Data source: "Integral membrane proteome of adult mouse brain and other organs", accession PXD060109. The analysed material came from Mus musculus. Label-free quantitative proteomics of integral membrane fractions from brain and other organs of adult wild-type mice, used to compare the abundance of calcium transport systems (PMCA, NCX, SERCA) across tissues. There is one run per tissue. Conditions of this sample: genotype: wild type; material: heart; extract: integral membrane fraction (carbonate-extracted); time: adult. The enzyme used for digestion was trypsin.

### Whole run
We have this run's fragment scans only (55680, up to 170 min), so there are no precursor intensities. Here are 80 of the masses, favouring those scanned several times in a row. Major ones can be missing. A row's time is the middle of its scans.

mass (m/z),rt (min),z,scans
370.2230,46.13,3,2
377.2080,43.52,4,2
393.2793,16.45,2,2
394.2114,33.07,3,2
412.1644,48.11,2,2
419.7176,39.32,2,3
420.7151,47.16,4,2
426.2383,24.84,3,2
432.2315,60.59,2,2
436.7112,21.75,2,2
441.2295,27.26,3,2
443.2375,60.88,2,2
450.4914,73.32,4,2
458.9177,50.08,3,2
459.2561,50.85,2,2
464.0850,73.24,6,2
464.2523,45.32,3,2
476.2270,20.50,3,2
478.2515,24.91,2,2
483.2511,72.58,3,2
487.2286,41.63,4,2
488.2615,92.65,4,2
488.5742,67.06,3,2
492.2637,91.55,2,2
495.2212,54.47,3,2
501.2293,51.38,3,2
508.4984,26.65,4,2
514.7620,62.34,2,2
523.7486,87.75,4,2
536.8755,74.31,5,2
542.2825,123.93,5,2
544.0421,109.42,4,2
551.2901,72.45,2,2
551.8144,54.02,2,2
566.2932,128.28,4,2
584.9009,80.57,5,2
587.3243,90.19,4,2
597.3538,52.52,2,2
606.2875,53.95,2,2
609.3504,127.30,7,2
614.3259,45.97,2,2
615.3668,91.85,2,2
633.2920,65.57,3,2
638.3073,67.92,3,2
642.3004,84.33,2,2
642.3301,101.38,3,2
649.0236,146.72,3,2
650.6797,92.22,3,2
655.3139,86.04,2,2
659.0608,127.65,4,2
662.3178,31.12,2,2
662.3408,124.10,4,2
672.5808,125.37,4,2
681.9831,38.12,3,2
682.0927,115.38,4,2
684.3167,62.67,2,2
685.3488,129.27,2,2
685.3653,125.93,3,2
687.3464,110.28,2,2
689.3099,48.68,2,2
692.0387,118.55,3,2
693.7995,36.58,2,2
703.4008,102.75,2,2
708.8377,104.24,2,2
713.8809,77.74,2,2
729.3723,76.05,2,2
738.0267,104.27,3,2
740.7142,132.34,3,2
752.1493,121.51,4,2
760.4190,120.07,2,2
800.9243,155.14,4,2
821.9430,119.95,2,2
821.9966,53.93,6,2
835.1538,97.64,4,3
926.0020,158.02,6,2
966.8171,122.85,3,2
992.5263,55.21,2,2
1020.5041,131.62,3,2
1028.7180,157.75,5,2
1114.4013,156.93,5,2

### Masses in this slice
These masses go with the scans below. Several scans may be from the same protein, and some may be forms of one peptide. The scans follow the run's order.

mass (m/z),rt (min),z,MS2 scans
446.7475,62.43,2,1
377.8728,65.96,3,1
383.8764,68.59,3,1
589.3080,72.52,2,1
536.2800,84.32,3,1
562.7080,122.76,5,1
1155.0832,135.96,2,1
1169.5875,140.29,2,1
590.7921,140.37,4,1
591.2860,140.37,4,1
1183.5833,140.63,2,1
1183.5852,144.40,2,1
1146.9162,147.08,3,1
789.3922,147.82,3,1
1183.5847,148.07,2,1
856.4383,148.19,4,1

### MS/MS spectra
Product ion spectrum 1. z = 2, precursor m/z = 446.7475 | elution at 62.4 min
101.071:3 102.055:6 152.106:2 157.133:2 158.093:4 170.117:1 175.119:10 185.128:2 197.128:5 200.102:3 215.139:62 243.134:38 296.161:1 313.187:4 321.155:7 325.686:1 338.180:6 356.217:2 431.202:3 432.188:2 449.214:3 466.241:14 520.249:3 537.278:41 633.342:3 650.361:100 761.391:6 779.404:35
Assigned peaks: 101.071 is imm(Q), 102.055 is imm(E), 157.133 is int LA-CO, 158.093 is y1-NH3, 175.119 is y1, 185.128 is int LA, 200.102 is int AQ, 215.139 is a2, 243.134 is b2, 313.187 is int LAQ, 321.155 is y2-NH3, 325.686 is y5++, 338.180 is y2, 356.217 is b3, 449.214 is y3-NH3, 466.241 is y3, 520.249 is y4-NH3, 537.278 is y4, 650.361 is y5, 761.391 is y6-H2O, 779.404 is y6
Likeliest peptide: LELAQYR [0.99]
From: ATP synthase F(1) complex subunit alpha, mitochondrial (Atp5f1a, Q03265)

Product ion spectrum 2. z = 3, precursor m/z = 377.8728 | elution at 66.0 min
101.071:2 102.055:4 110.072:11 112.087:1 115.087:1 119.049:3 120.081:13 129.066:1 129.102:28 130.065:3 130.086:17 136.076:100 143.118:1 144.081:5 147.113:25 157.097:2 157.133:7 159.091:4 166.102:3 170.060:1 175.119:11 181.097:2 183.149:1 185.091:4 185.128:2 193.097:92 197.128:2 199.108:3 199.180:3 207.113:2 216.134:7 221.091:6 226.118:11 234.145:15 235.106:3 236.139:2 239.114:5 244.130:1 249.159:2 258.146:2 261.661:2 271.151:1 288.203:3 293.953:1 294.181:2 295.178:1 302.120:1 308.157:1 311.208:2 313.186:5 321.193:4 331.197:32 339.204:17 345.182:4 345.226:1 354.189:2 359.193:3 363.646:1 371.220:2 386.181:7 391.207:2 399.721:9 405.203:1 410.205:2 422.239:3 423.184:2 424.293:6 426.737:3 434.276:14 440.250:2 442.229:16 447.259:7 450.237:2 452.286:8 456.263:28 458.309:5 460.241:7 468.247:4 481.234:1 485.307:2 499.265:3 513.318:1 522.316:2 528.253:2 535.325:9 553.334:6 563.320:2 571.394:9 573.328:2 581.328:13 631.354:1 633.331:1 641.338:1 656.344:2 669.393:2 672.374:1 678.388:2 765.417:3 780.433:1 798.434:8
Assigned peaks: 102.055 is imm(E), 129.102 is y1-H2O, 130.086 is y1-NH3, 136.076 is imm(Y), 147.113 is y1, 157.097 is y3-H2O++, 166.102 is y3++, 185.091 is int PS, 193.097 is a2, 216.134 is y2-H2O, 221.091 is b2, 226.118 is int D(-h2o)K, 234.145 is y2, 313.186 is y3-H2O, 331.197 is y3, 339.204 is int LD(-h2o)K, 391.207 is y7-NH3++, 399.721 is y7++, 442.229 is y4-H2O, 447.259 is y8-H2O++, 452.286 is int LD(-h2o)KL, 456.263 is y8++, 460.241 is y4, 468.247 is int D(-h2o)KLE, 573.328 is y5, 672.374 is b6, 798.434 is y7
Likeliest peptide: GYLD(-h2o)KLEPSK [0.90]
From: ATP synthase F(1) complex subunit alpha, mitochondrial (Atp5f1a, Q03265)

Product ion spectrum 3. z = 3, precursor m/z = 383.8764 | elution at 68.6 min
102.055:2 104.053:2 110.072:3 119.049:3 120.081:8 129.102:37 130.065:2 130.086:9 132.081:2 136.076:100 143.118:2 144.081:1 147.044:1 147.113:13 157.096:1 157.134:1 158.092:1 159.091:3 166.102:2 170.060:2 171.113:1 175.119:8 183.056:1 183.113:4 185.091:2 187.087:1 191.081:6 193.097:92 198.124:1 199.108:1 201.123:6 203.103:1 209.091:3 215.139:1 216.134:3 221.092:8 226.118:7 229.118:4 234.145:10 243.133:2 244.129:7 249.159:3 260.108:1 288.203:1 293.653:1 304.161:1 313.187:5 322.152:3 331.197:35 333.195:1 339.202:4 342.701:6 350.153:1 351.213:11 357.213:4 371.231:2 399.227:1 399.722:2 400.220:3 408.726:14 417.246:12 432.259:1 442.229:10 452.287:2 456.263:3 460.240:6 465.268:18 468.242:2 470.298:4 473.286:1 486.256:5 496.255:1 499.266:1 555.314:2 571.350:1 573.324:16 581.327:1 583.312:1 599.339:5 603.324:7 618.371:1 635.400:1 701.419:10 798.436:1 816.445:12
Against scan 2, the neutral mass is about 18.01 Da heavier. The peaks in common include that scan's b2, y1, y2, y3, y3++, y4 and y5. Shifted by that mass, divided by the ion's charge: scan 2's y7 to 816.445, y7++ to 408.726, y8++ to 465.268.
Assigned peaks: 102.055 is imm(E), 129.102 is y1-H2O, 130.086 is y1-NH3, 136.076 is imm(Y), 147.113 is y1, 157.096 is y3-H2O++, 166.102 is y3++, 185.091 is int PS, 193.097 is a2, 201.123 is int LD-CO, 215.139 is int LE-CO, 216.134 is y2-H2O, 221.092 is b2, 229.118 is int LD, 234.145 is y2, 243.133 is int LE, 244.129 is int DK, 313.187 is y3-H2O, 331.197 is y3, 342.701 is y6-NH3++, 351.213 is y6++, 357.213 is int LDK, 371.231 is int KLE, 399.722 is y7-H2O++, 408.726 is y7++, 442.229 is y4-H2O, 456.263 is y8-H2O++, 460.240 is y4, 465.268 is y8++, 470.298 is int LDKL, 486.256 is int DKLE, 555.314 is y5-H2O, 573.324 is y5, 701.419 is y6, 798.436 is y7-H2O, 816.445 is y7
Likeliest peptide: GYLDKLEPSK [0.99]
From: ATP synthase F(1) complex subunit alpha, mitochondrial (Atp5f1a, Q03265)

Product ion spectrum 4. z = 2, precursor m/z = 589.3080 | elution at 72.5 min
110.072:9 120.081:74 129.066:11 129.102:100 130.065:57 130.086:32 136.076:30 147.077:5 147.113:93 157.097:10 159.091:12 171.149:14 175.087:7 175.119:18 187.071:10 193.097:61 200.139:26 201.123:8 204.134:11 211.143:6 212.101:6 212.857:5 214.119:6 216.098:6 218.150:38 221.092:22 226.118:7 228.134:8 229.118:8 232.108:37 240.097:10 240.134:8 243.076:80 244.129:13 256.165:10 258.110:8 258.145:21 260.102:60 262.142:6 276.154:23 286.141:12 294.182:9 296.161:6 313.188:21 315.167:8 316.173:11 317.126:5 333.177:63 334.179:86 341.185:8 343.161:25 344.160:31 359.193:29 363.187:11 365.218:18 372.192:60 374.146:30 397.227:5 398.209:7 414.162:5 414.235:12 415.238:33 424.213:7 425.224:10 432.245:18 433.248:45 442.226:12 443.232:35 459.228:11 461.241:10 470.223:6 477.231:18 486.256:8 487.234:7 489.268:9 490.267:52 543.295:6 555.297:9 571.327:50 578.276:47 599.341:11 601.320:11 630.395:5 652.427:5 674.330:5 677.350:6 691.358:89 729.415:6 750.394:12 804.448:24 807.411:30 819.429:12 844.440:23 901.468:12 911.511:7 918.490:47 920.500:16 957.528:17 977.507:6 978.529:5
Against scan 3, the neutral mass is about 27.99 Da heavier. Recurring here: that scan's b2 and y1. Moved by the same mass: scan 3's y2 to 262.142, y3 to 359.193, y5 to 601.320, y6 to 729.415, y7 to 844.440.
Assigned peaks: 129.102 is y1-H2O, 130.086 is y1-NH3, 136.076 is imm(Y), 147.113 is y1, 193.097 is a2, 221.092 is b2, 244.129 is y2-H2O, 262.142 is y2, 334.179 is b3, 341.185 is y3-H2O, 359.193 is y3, 470.223 is y4-H2O, 486.256 is int DKLE, 601.320 is y5, 729.415 is y6, 819.429 is b7, 844.440 is y7, 957.528 is y8
Likeliest peptide: GYLDKLEPS(fo)K [0.90]
From: ATP synthase F(1) complex subunit alpha, mitochondrial (Atp5f1a, Q03265)

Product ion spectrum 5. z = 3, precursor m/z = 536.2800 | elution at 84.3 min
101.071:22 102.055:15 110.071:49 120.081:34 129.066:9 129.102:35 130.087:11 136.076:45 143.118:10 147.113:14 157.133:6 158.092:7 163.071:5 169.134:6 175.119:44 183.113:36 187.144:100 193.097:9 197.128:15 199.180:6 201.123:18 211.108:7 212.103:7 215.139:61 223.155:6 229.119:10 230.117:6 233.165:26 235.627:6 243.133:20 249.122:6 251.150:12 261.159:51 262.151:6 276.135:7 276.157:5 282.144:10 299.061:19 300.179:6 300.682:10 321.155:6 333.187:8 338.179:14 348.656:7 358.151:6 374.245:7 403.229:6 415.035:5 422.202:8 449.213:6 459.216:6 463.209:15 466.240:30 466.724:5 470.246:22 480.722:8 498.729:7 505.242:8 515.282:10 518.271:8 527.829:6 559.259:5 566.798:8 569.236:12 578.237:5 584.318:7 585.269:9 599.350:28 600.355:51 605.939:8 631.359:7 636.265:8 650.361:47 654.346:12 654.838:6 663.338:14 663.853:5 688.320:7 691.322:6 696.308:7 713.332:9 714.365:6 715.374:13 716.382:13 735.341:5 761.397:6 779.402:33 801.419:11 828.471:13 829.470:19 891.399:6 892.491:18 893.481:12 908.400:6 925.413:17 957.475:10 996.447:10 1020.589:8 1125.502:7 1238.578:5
Compared with scan 1, this peptide measures about 714.34 Da heavier. Recurring here: scan 1's y1, y2, y3, y5 and y6. Moved by the same mass: that scan's b2 to 957.475 (b9 here).
Assigned peaks: 101.071 is imm(Q), 102.055 is imm(E), 136.076 is imm(Y), 158.092 is y1-NH3, 175.119 is y1, 183.113 is a2, 193.097 is b2-H2O, 211.108 is b2, 282.144 is b3, 321.155 is b4-H2O, 338.179 is y2, 422.202 is b5-H2O, 449.213 is y3-NH3, 466.240 is y3, 569.236 is b6-H2O, 584.318 is y9++, 650.361 is y5, 654.346 is y11-H2O++, 654.838 is y11-NH3++, 663.338 is y11++, 761.397 is y6-H2O, 779.402 is y6, 892.491 is y7, 957.475 is b9, 1020.589 is y8
Likeliest peptide: (pyro)-QVAGTM(ox)KLELAQYR [0.99]
From: ATP synthase F(1) complex subunit alpha, mitochondrial (Atp5f1a, Q03265)
Probably co-isolated: TLLGYGYHLEAPDQDHASR, charge 4, m/z 536.51; its peaks: 215.139 is b2, 262.151 is y2, 333.187 is y3, 470.246 is y4, 585.269 is y5, 713.332 is y6, 925.413 is y8, 996.447 is y9, 1238.578 is y11

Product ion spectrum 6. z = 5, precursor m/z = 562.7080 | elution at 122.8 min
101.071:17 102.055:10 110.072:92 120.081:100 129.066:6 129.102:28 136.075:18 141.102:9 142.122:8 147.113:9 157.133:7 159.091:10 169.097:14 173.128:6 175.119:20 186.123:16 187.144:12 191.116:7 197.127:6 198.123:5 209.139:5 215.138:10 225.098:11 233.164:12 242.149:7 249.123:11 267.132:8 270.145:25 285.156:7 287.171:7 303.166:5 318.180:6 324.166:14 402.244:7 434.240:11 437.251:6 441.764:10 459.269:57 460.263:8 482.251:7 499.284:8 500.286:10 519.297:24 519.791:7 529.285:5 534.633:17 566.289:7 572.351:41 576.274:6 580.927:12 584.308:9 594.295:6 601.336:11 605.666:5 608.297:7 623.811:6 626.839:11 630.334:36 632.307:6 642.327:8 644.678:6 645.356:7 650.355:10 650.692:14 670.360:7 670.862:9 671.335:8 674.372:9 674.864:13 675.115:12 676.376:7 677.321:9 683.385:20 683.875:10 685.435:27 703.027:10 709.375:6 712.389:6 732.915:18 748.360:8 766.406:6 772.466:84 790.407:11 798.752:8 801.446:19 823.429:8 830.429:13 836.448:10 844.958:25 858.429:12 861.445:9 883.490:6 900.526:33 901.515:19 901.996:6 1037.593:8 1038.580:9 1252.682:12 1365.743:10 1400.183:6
Assigned peaks: 101.071 is imm(Q), 102.055 is imm(E), 110.072 is imm(H), 120.081 is imm(F), 175.119 is y1, 187.144 is a2, 197.127 is b2-H2O, 215.138 is b2, 225.098 is int SH, 285.156 is int LGN, 287.171 is int TK(cam), 324.166 is int SHV, 402.244 is y3, 434.240 is int TK(cam)F, 437.251 is int LSHV, 441.764 is y8-H2O++, 459.269 is y4, 482.251 is b12+++, 519.297 is y9++, 534.633 is y14+++, 572.351 is y5, 576.274 is int K(cam)FEN, 601.336 is y16+++, 626.839 is y11++, 650.355 is y17+++, 650.692 is y17+++ isotope, 674.372 is y12-H2O++, 674.864 is y12-NH3++, 676.376 is b5, 683.385 is y12++, 685.435 is y6, 732.915 is y13++, 772.466 is y7, 790.407 is b6, 801.446 is y14++, 836.448 is y15-NH3++, 844.958 is y15++, 861.445 is b7, 883.490 is y8-NH3, 900.526 is y8, 901.515 is y16++, 1037.593 is y9, 1252.682 is y11, 1365.743 is y12
Likeliest peptide: ITK(cam)FENAFLSHVISQHQSLLGNIR [0.65]; ITKFE(cam)NAFLSHVISQHQSLLGNIR [0.05]
Positional isomers that this scan does not fully resolve.
From: ATP synthase F(1) complex subunit alpha, mitochondrial (Atp5f1a, Q03265), if the peptide is right

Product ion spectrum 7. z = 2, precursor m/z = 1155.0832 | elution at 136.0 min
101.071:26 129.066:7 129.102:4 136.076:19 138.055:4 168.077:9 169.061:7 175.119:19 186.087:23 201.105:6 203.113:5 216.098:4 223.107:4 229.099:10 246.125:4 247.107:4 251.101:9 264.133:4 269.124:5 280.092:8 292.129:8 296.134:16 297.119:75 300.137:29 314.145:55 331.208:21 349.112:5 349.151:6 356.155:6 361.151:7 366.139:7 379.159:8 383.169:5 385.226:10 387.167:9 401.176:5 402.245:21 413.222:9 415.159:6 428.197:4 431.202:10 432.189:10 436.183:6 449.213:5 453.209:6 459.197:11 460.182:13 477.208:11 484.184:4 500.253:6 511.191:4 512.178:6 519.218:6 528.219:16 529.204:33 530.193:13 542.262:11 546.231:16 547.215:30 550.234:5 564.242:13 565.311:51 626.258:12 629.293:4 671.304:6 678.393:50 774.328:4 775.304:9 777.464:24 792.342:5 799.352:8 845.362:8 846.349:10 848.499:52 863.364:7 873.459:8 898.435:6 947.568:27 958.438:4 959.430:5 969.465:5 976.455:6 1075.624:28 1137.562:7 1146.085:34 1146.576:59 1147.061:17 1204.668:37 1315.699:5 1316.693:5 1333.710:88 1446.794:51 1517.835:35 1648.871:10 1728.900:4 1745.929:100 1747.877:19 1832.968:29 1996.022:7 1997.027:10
Assigned peaks: 101.071 is a1, 129.066 is int AG, 136.076 is imm(Y), 168.077 is b2-H2O, 169.061 is b2-NH3, 175.119 is y1, 186.087 is b2, 201.105 is int PM-CO, 223.107 is int YS-CO, 229.099 is int PM, 251.101 is int YS, 264.133 is int QY-CO, 292.129 is int QY, 296.134 is b3-H2O, 297.119 is b3-NH3, 300.137 is int PMA, 314.145 is b3, 331.208 is y3, 349.151 is int GQY, 361.151 is int QYS-H2O, 379.159 is int QYS, 387.167 is int SPMA, 402.245 is y4, 413.222 is int PMAI, 436.183 is int GQYS, 449.213 is a4, 459.197 is b4-H2O, 460.182 is b4-NH3, 477.208 is b4, 542.262 is int PMAIE, 546.231 is b5-H2O, 547.215 is b5-NH3, 564.242 is b5, 565.311 is y5, 671.304 is int PMAIEE, 678.393 is y6, 774.328 is b7-H2O, 775.304 is b7-NH3, 777.464 is y7, 792.342 is b7, 845.362 is b8-H2O, 846.349 is b8-NH3, 848.499 is y8, 863.364 is b8, 873.459 is y16++, 947.568 is y9, 958.438 is b9-H2O, 959.430 is b9-NH3, 976.455 is b9, 1075.624 is y10, 1146.085 is precursor-H2O++, 1146.576 is precursor-NH3++, 1204.668 is y11, 1315.699 is y12-H2O, 1316.693 is y12-NH3, 1333.710 is y12, 1446.794 is y13, 1517.835 is y14, 1648.871 is y15, 1728.900 is y16-NH3, 1745.929 is y16, 1832.968 is y17, 1996.022 is y18, 1997.027 is y18 isotope
Likeliest peptide: QGQYSPMAIEEQVAVIYAGVR [0.99]
From: ATP synthase F(1) complex subunit alpha, mitochondrial (Atp5f1a, Q03265)

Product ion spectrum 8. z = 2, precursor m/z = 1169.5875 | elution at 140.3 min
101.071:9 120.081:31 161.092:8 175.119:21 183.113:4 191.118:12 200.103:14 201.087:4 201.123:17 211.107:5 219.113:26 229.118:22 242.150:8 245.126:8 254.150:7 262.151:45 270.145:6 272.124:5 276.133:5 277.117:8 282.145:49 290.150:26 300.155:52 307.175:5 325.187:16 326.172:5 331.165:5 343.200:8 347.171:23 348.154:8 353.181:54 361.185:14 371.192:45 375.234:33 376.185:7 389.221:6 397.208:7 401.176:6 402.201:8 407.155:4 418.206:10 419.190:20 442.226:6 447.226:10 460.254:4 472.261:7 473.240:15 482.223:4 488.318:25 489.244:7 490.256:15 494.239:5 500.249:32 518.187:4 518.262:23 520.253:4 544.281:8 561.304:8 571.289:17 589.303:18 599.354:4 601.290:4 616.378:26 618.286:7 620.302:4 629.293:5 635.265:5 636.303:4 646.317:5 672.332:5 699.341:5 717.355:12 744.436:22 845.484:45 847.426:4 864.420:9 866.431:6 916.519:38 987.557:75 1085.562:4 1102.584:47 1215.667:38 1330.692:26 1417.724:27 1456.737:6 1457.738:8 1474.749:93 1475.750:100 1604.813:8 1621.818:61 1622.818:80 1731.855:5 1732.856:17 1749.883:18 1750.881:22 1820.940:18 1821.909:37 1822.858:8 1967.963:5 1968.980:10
Assigned peaks: 101.071 is imm(Q), 120.081 is imm(F), 175.119 is y1, 191.118 is int AF-CO, 200.103 is int AQ, 201.123 is a2, 211.107 is b2-H2O, 219.113 is int AF, 229.118 is b2, 242.150 is int QL, 245.126 is y2-NH3, 262.151 is y2, 276.133 is int QF, 282.145 is b3-H2O, 290.150 is int AAF, 300.155 is b3, 343.200 is a4, 347.171 is int FAQ, 353.181 is b4-H2O, 361.185 is int AAFA, 371.192 is b4, 375.234 is y3, 389.221 is int VAAF, 407.155 is int FGSD, 418.206 is int AFAQ, 488.318 is y4, 494.239 is int FAQF, 500.249 is b5-H2O, 518.262 is b5, 561.304 is a6, 571.289 is b6-H2O, 589.303 is b6, 599.354 is y5-NH3, 616.378 is y5, 699.341 is b7-H2O, 717.355 is b7, 744.436 is y6, 845.484 is y7, 864.420 is b8, 866.431 is y16-H2O++, 916.519 is y8, 987.557 is y9, 1085.562 is y10-NH3, 1102.584 is y10, 1215.667 is y11, 1330.692 is y12, 1417.724 is y13, 1456.737 is y14-H2O, 1457.738 is y14-H2O isotope, 1474.749 is y14, 1475.750 is y14 isotope, 1621.818 is y15, 1622.818 is y15 isotope, 1731.855 is y16-H2O, 1732.856 is y16-NH3, 1749.883 is y16, 1750.881 is y16 isotope
Likeliest peptide: EVAAFAQFGSDLDAATQQLLSR [0.99]
From: ATP synthase F(1) complex subunit alpha, mitochondrial (Atp5f1a, Q03265)

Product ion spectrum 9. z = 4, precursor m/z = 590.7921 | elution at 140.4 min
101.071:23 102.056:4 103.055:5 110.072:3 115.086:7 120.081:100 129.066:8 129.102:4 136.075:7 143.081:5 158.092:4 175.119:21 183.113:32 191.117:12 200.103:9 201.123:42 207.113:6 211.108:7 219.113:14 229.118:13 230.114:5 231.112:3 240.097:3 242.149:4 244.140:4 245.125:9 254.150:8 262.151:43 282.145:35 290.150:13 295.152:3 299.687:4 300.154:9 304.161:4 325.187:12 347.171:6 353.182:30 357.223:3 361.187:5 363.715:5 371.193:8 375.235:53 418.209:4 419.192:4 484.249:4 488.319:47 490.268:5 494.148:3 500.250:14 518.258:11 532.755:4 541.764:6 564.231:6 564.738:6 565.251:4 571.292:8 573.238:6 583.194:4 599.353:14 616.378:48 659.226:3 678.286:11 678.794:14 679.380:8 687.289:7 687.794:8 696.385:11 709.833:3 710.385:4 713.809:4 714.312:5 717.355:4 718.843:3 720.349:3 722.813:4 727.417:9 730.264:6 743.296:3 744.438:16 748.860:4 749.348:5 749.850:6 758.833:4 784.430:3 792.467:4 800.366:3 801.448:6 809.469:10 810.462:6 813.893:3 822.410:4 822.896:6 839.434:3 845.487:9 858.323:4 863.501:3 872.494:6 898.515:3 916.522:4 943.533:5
Compared with scan 8, this peptide measures about 21.98 Da heavier. The peaks in common include scan 8's y1, y2, y3, y4, y5, y6, y7 and y8.
Assigned peaks: 101.071 is imm(Q), 102.056 is a1, 115.086 is int AA-CO, 120.081 is imm(F), 143.081 is int AA, 158.092 is y1-NH3, 175.119 is y1, 191.117 is int AF-CO, 200.103 is int AQ, 201.123 is a2, 211.108 is b2-H2O, 219.113 is int AF, 229.118 is b2, 230.114 is int TQ, 242.149 is int QL, 244.140 is y2-H2O, 245.125 is y2-NH3, 262.151 is y2, 282.145 is b3-H2O, 290.150 is int AAF, 299.687 is y5-H2O++, 300.154 is b3, 347.171 is int FAQ, 353.182 is b4-H2O, 357.223 is y3-H2O, 361.187 is int AAFA, 363.715 is y6-H2O++, 371.193 is b4, 375.235 is y3, 418.209 is int AFAQ, 488.319 is y4, 490.268 is a5, 500.250 is b5-H2O, 518.258 is b5, 571.292 is b6-H2O, 599.353 is y5-NH3, 616.378 is y5, 717.355 is b7, 720.349 is y13++, 727.417 is y6-NH3, 744.438 is y6, 748.860 is y14++, 813.893 is y15-NH3++, 822.410 is y15++, 845.487 is y7, 898.515 is y8-H2O, 916.522 is y8
Likeliest peptide: EVAAFAQFGSDLDAATQQLLSR + a sodium ion in place of a proton (+21.982 Da) (site open) [0.90]
From: ATP synthase F(1) complex subunit alpha, mitochondrial (Atp5f1a, Q03265)

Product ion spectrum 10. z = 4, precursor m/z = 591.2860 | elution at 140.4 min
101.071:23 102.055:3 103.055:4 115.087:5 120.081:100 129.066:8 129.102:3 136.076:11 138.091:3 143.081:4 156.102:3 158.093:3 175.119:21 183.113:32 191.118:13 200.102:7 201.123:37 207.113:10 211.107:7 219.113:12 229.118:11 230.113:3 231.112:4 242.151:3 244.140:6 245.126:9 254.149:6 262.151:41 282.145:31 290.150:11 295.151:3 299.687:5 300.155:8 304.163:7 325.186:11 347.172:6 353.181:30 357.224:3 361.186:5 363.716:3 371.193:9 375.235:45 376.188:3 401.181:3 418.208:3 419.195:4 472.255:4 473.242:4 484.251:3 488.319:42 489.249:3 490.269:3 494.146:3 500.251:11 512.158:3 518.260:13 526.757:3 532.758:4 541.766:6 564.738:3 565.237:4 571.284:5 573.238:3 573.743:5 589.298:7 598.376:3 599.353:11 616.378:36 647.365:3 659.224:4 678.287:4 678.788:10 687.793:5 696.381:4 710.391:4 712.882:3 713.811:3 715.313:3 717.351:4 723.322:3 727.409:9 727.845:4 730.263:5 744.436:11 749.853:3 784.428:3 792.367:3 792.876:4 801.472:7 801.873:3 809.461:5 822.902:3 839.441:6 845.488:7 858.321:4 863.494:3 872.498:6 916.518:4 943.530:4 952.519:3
Against scan 8, the neutral mass is about 23.95 Da heavier. Shared peaks include that scan's y1, y2, y3, y4, y5, y6, y7 and y8.
Assigned peaks: 101.071 is imm(Q), 102.055 is a1, 115.087 is int AA-CO, 120.081 is imm(F), 143.081 is int AA, 158.093 is y1-NH3, 175.119 is y1, 191.118 is int AF-CO, 200.102 is int AQ, 201.123 is a2, 211.107 is b2-H2O, 219.113 is int AF, 229.118 is b2, 230.113 is int TQ, 242.151 is int QL, 244.140 is y2-H2O, 245.126 is y2-NH3, 262.151 is y2, 282.145 is b3-H2O, 290.150 is int AAF, 299.687 is y5-H2O++, 300.155 is b3, 347.172 is int FAQ, 353.181 is b4-H2O, 357.224 is y3-H2O, 361.186 is int AAFA, 363.716 is y6-H2O++, 371.193 is b4, 375.235 is y3, 418.208 is int AFAQ, 488.319 is y4, 490.269 is a5, 500.251 is b5-H2O, 518.260 is b5, 571.284 is b6-H2O, 589.298 is b6, 599.353 is y5-NH3, 616.378 is y5, 717.351 is b7, 727.409 is y6-NH3, 744.436 is y6, 749.853 is y14++, 845.488 is y7, 916.518 is y8
Likeliest peptide: EVAAFAQFGSDLDAATQQLLSR with an aluminium ion in place of three protons (+23.958 Da) (unlocalised) [0.90]
From: ATP synthase F(1) complex subunit alpha, mitochondrial (Atp5f1a, Q03265)

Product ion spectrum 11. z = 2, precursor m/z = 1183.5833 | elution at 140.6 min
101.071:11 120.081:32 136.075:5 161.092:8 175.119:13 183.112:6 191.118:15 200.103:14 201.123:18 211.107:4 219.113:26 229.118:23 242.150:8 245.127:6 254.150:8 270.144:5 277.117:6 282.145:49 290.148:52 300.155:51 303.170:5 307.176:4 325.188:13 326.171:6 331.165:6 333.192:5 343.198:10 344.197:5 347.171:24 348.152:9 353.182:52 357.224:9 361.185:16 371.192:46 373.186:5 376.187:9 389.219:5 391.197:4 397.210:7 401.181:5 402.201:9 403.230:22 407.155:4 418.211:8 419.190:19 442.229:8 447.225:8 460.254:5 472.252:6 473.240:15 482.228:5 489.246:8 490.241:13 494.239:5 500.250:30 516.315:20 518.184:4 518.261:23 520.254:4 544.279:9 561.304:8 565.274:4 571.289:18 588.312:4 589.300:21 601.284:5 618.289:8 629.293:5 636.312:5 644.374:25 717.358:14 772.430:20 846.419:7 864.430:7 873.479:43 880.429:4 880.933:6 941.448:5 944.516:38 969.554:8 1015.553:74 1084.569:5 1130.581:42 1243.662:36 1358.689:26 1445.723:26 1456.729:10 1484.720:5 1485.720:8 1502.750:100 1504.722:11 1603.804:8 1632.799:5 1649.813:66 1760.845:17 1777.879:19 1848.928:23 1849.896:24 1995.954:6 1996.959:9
Compared with scan 8, this peptide measures about 27.99 Da heavier. The peaks in common include that scan's b2, b3, b4, b5, b6, b7, b8 and y1. Shifted by that mass: scan 8's y2 to 290.148, y3 to 403.230, y4 to 516.315, y5 to 644.374, y6 to 772.430.
Assigned peaks: 101.071 is imm(Q), 120.081 is imm(F), 175.119 is y1, 191.118 is int AF-CO, 200.103 is int AQ, 201.123 is a2, 211.107 is b2-H2O, 219.113 is int AF, 229.118 is b2, 242.150 is int QL, 282.145 is b3-H2O, 290.148 is y2, 300.155 is b3, 343.198 is a4, 347.171 is int FAQ, 353.182 is b4-H2O, 361.185 is int AAFA, 371.192 is b4, 389.219 is int VAAF, 403.230 is y3, 407.155 is int FGSD, 418.211 is int AFAQ, 494.239 is int FAQF, 500.250 is b5-H2O, 516.315 is y4, 518.261 is b5, 561.304 is a6, 571.289 is b6-H2O, 589.300 is b6, 644.374 is y5, 717.358 is b7, 772.430 is y6, 846.419 is b8-H2O, 864.430 is b8, 873.479 is y7, 880.429 is y16-H2O++, 880.933 is y16-NH3++, 944.516 is y8, 1015.553 is y9, 1130.581 is y10, 1243.662 is y11, 1358.689 is y12, 1445.723 is y13, 1484.720 is y14-H2O, 1485.720 is y14-NH3, 1502.750 is y14, 1632.799 is y15-NH3, 1649.813 is y15, 1760.845 is y16-NH3, 1777.879 is y16, 1848.928 is y17
Likeliest peptide: EVAAFAQFGSDLDAATQQLLS(fo)R [0.90]
From: ATP synthase F(1) complex subunit alpha, mitochondrial (Atp5f1a, Q03265)

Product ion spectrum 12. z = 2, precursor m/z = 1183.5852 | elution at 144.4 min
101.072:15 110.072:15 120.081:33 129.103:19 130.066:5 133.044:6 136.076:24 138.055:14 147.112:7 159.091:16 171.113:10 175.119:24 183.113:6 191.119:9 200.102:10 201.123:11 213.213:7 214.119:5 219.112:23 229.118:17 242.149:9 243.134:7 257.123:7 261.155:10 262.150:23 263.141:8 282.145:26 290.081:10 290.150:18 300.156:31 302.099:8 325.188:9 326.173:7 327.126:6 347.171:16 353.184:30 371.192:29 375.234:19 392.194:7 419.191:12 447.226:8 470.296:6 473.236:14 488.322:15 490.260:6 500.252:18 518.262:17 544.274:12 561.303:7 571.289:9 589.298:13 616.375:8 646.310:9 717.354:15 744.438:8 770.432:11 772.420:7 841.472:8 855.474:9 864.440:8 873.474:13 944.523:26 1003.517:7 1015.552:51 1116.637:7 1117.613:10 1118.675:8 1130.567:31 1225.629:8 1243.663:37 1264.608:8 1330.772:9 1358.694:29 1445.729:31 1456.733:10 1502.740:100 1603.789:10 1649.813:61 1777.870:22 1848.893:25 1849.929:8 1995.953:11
Same precursor as scan 11, but 4 min later. A modification may sit on another residue here, which would move the fragments between the two sites. Shared peaks include that scan's y10, y11, y12, y13, y14, y15, y16 and y17.
Assigned peaks: 101.072 is imm(Q), 120.081 is imm(F), 171.113 is int VA, 175.119 is y1, 191.119 is int AF-CO, 200.102 is int AQ, 201.123 is a2, 219.112 is int AF, 229.118 is b2, 242.149 is int QL, 257.123 is int QQ, 262.150 is y2, 282.145 is b3-H2O, 290.150 is int AAF, 300.156 is b3, 347.171 is int FAQ, 353.184 is b4-H2O, 371.192 is b4, 375.234 is y3, 488.322 is y4, 500.252 is b5-H2O, 518.262 is b5, 561.303 is a6, 571.289 is b6-H2O, 589.298 is b6, 616.375 is y5, 717.354 is b7, 744.438 is y6, 855.474 is y7-H2O, 864.440 is b8, 873.474 is y7, 944.523 is y8, 1015.552 is y9, 1130.567 is y10, 1225.629 is y11-H2O, 1243.663 is y11, 1358.694 is y12, 1445.729 is y13, 1502.740 is y14, 1649.813 is y15, 1777.870 is y16, 1848.893 is y17, 1995.953 is y18
Likeliest peptide: EVAAFAQFGSDLDAAT(fo)QQLLSR [0.90]
From: ATP synthase F(1) complex subunit alpha, mitochondrial (Atp5f1a, Q03265)

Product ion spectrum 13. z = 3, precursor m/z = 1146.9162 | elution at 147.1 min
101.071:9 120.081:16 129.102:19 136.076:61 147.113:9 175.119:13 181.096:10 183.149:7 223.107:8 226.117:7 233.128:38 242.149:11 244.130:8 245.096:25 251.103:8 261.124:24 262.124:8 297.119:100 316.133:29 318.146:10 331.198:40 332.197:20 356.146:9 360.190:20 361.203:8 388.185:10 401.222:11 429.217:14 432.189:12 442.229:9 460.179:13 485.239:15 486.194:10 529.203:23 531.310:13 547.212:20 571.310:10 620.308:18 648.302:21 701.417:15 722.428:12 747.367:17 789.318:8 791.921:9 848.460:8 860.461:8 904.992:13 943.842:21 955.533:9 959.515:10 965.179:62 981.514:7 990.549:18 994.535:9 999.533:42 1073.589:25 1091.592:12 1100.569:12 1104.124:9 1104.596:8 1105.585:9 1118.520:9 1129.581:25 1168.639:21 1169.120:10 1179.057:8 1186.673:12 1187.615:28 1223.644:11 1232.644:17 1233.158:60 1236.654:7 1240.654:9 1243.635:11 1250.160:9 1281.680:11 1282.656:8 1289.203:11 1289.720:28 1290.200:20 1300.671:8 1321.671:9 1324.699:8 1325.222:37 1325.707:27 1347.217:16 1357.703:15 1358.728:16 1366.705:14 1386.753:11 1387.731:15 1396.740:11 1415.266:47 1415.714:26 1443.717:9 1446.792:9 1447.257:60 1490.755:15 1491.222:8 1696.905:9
Against scan 3, this peptide measures about 2289.12 Da heavier. Shared peaks include that scan's y1, y3 and y6.
Assigned peaks: 101.071 is imm(Q), 129.102 is y1-H2O, 136.076 is imm(Y), 147.113 is y1, 297.119 is b3, 316.133 is int PM(ox)A, 331.198 is y3, 429.217 is int PM(ox)AI, 432.189 is a4, 442.229 is y4-H2O, 460.179 is b4, 529.203 is b5-H2O, 547.212 is b5, 701.417 is y6, 848.460 is y15++, 904.992 is y16++, 1223.644 is y22-H2O++, 1232.644 is y22++, 1289.203 is y23++, 1324.699 is y24++, 1386.753 is y12-H2O, 1387.731 is y12-NH3
Likeliest peptide: (pyro)-QGQYSPM(ox)AIEEQVAVIYAGVRGYLDKLEPSK [0.90]
From: ATP synthase F(1) complex subunit alpha, mitochondrial (Atp5f1a, Q03265)

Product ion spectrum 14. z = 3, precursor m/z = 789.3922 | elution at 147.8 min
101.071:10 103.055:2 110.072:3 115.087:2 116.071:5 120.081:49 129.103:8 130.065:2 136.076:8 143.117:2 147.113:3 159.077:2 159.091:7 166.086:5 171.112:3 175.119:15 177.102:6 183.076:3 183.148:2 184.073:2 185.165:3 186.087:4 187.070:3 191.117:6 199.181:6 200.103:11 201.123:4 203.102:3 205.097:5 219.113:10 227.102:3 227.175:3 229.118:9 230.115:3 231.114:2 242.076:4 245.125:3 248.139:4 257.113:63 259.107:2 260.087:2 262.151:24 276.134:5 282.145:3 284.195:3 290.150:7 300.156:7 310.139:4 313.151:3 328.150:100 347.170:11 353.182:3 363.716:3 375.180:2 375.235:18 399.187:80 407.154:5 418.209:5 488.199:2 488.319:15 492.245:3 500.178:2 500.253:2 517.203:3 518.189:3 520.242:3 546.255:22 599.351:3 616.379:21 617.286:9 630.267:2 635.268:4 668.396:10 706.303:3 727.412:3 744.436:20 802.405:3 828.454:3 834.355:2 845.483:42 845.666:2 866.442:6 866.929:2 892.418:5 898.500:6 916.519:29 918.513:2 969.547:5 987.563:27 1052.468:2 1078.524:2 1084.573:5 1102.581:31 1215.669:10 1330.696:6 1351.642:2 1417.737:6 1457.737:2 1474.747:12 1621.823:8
Same neutral mass as scan 12, in a different charge state, but 3 min later. A modification may sit on another residue here, which would move the fragments between the two sites. The peaks in common include that scan's y1, y2, y3, y4, y5 and y6.
Assigned peaks: 101.071 is imm(Q), 120.081 is imm(F), 143.117 is int VA-CO, 159.077 is int DA-CO, 171.112 is int VA, 175.119 is y1, 177.102 is int FG-CO, 187.070 is int DA, 191.117 is int AF-CO, 199.181 is int LL-CO, 200.103 is int AQ, 201.123 is int LS, 205.097 is int FG, 219.113 is int AF, 227.175 is int LL, 229.118 is a2, 230.115 is int TQ, 242.076 is int GSD-H2O, 245.125 is y2-NH3, 248.139 is int QF-CO, 257.113 is b2, 260.087 is int GSD, 262.151 is y2, 276.134 is int QF, 290.150 is int AAF, 300.156 is a3, 310.139 is b3-H2O, 328.150 is b3, 347.170 is int FAQ, 363.716 is y6-H2O++, 375.235 is y3, 399.187 is b4, 407.154 is int FGSD, 418.209 is int AFAQ, 488.319 is y4, 546.255 is b5, 599.351 is y5-NH3, 616.379 is y5, 727.412 is y6-NH3, 744.436 is y6, 802.405 is y15-H2O++, 828.454 is y7-NH3, 845.483 is y7, 866.442 is y16-H2O++, 866.929 is y16-NH3++, 892.418 is b8, 916.519 is y8, 969.547 is y9-H2O, 987.563 is y9, 1084.573 is y10-H2O, 1102.581 is y10, 1215.669 is y11, 1330.696 is y12, 1417.737 is y13, 1474.747 is y14, 1621.823 is y15
Likeliest peptide: (fo)-EVAAFAQFGSDLDAATQQLLSR [0.90]
From: ATP synthase F(1) complex subunit alpha, mitochondrial (Atp5f1a, Q03265)

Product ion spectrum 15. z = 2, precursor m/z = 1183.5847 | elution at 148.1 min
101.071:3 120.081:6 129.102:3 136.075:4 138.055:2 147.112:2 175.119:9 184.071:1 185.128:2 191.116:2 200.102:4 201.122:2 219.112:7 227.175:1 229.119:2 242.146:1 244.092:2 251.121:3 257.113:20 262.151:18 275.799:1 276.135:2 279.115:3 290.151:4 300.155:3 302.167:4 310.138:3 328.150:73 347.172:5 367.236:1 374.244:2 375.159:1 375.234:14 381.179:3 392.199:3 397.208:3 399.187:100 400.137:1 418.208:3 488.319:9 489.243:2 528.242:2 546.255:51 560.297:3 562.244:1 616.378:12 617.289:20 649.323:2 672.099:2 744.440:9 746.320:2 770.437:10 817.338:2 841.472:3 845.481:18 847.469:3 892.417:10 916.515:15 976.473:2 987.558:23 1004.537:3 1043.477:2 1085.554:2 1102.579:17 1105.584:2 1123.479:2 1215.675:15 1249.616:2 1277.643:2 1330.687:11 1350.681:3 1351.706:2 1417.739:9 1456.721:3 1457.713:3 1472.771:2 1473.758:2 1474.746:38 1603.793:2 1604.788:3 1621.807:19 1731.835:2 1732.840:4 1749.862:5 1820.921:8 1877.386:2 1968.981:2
The same neutral mass as scan 14, in a different charge state and at about the same time. Shared peaks include that scan's y8, y9, y10, y11, y12, y13, y14 and y15.
Assigned peaks: 101.071 is imm(Q), 120.081 is imm(F), 175.119 is y1, 191.116 is int AF-CO, 200.102 is int AQ, 201.122 is int LS, 219.112 is int AF, 227.175 is int LL, 229.119 is a2, 257.113 is b2, 262.151 is y2, 276.135 is int QF, 290.151 is int AAF, 300.155 is a3, 310.138 is b3-H2O, 328.150 is b3, 347.172 is int FAQ, 375.234 is y3, 381.179 is b4-H2O, 399.187 is b4, 418.208 is int AFAQ, 488.319 is y4, 528.242 is b5-H2O, 546.255 is b5, 616.378 is y5, 617.289 is b6, 744.440 is y6, 845.481 is y7, 892.417 is b8, 916.515 is y8, 987.558 is y9, 1085.554 is y10-NH3, 1102.579 is y10, 1215.675 is y11, 1330.687 is y12, 1417.739 is y13, 1456.721 is y14-H2O, 1457.713 is y14-NH3, 1474.746 is y14, 1603.793 is y15-H2O, 1604.788 is y15-NH3, 1621.807 is y15, 1732.840 is y16-NH3, 1749.862 is y16, 1820.921 is y17
Likeliest peptide: (fo)-EVAAFAQFGSDLDAATQQLLSR [0.90]
From: ATP synthase F(1) complex subunit alpha, mitochondrial (Atp5f1a, Q03265)

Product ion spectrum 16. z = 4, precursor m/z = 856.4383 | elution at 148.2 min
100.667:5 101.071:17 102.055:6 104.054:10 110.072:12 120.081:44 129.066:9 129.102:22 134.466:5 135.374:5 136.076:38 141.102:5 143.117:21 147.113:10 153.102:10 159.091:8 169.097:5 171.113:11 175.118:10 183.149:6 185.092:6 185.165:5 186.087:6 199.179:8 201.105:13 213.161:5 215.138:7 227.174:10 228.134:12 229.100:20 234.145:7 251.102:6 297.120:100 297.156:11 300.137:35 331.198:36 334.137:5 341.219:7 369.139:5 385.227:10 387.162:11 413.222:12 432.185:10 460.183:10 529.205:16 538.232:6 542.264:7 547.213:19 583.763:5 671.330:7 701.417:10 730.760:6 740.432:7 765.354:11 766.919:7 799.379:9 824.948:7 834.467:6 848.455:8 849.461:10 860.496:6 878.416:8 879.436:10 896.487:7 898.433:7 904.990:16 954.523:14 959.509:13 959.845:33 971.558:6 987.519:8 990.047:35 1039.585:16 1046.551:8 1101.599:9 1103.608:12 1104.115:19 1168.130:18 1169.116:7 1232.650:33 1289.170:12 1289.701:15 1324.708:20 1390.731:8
Against scan 13, the neutral mass is about 16.00 Da lighter. Recurring here: scan 13's b5, y1, y3, y6, y15++, y16++, y22++ and y24++.
Assigned peaks: 101.071 is imm(Q), 102.055 is imm(E), 104.054 is imm(M), 129.066 is int AG, 129.102 is y1-H2O, 136.076 is imm(Y), 143.117 is int VA-CO, 147.113 is y1, 171.113 is int VA, 185.092 is int SP, 185.165 is int VI-CO, 186.087 is int GQ, 201.105 is int PM-CO, 213.161 is int VI, 228.134 is int QV, 229.100 is int PM, 234.145 is y2, 251.102 is int YS, 297.120 is b3, 300.137 is int PMA, 331.198 is y3, 413.222 is int PMAI, 432.185 is a4, 460.183 is b4, 529.205 is b5-H2O, 542.264 is int PMAIE, 547.213 is b5, 701.417 is y6, 766.919 is y14++, 848.455 is y15++, 896.487 is y16-NH3++, 904.990 is y16++, 954.523 is y17++, 959.509 is y26+++, 959.845 is y26+++ isotope, 990.047 is y18++, 1039.585 is y19++, 1103.608 is y20++, 1104.115 is y20++ isotope, 1168.130 is y21++, 1232.650 is y22++, 1324.708 is y24++
Likeliest peptide: (pyro)-QGQYSPMAIEEQVAVIYAGVRGYLDKLEPSK [0.99]
From: ATP synthase F(1) complex subunit alpha, mitochondrial (Atp5f1a, Q03265)

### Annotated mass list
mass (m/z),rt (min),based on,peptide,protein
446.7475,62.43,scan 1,LELAQYR,Atp5f1a
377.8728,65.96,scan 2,GYLD(-h2o)KLEPSK,Atp5f1a
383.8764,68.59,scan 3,GYLDKLEPSK,Atp5f1a
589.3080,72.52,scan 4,GYLDKLEPS(fo)K,Atp5f1a
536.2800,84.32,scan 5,(pyro)-QVAGTM(ox)KLELAQYR,Atp5f1a
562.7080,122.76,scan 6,ITK(cam)FENAFLSHVISQHQSLLGNIR (uncertain),"Atp5f1a, if the peptide is right"
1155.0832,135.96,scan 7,QGQYSPMAIEEQVAVIYAGVR,Atp5f1a
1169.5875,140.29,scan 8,EVAAFAQFGSDLDAATQQLLSR,Atp5f1a
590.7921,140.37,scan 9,EVAAFAQFGSDLDAATQQLLSR with a sodium ion in place of a proton (+21.982 Da) (unlocalised),Atp5f1a
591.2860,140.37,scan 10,EVAAFAQFGSDLDAATQQLLSR with an aluminium ion in place of three protons (+23.958 Da) (unlocalised),Atp5f1a
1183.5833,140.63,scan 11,EVAAFAQFGSDLDAATQQLLS(fo)R,Atp5f1a
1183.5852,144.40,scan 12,EVAAFAQFGSDLDAAT(fo)QQLLSR,Atp5f1a
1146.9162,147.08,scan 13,(pyro)-QGQYSPM(ox)AIEEQVAVIYAGVRGYLDKLEPSK,Atp5f1a
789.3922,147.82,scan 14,(fo)-EVAAFAQFGSDLDAATQQLLSR,Atp5f1a
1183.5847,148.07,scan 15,(fo)-EVAAFAQFGSDLDAATQQLLSR,Atp5f1a
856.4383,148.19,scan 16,(pyro)-QGQYSPMAIEEQVAVIYAGVRGYLDKLEPSK,Atp5f1a

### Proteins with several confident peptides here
- Scans 1, 2, 3, 4, 5, 7, 8, 9, 10, 11, 12, 13, 14, 15 and 16: 6 peptides of ATP synthase F(1) complex subunit alpha, mitochondrial (Atp5f1a, Q03265). These scans cover residues 428-463 and 473-503 of its 553 residues. Scan 6 may belong here too.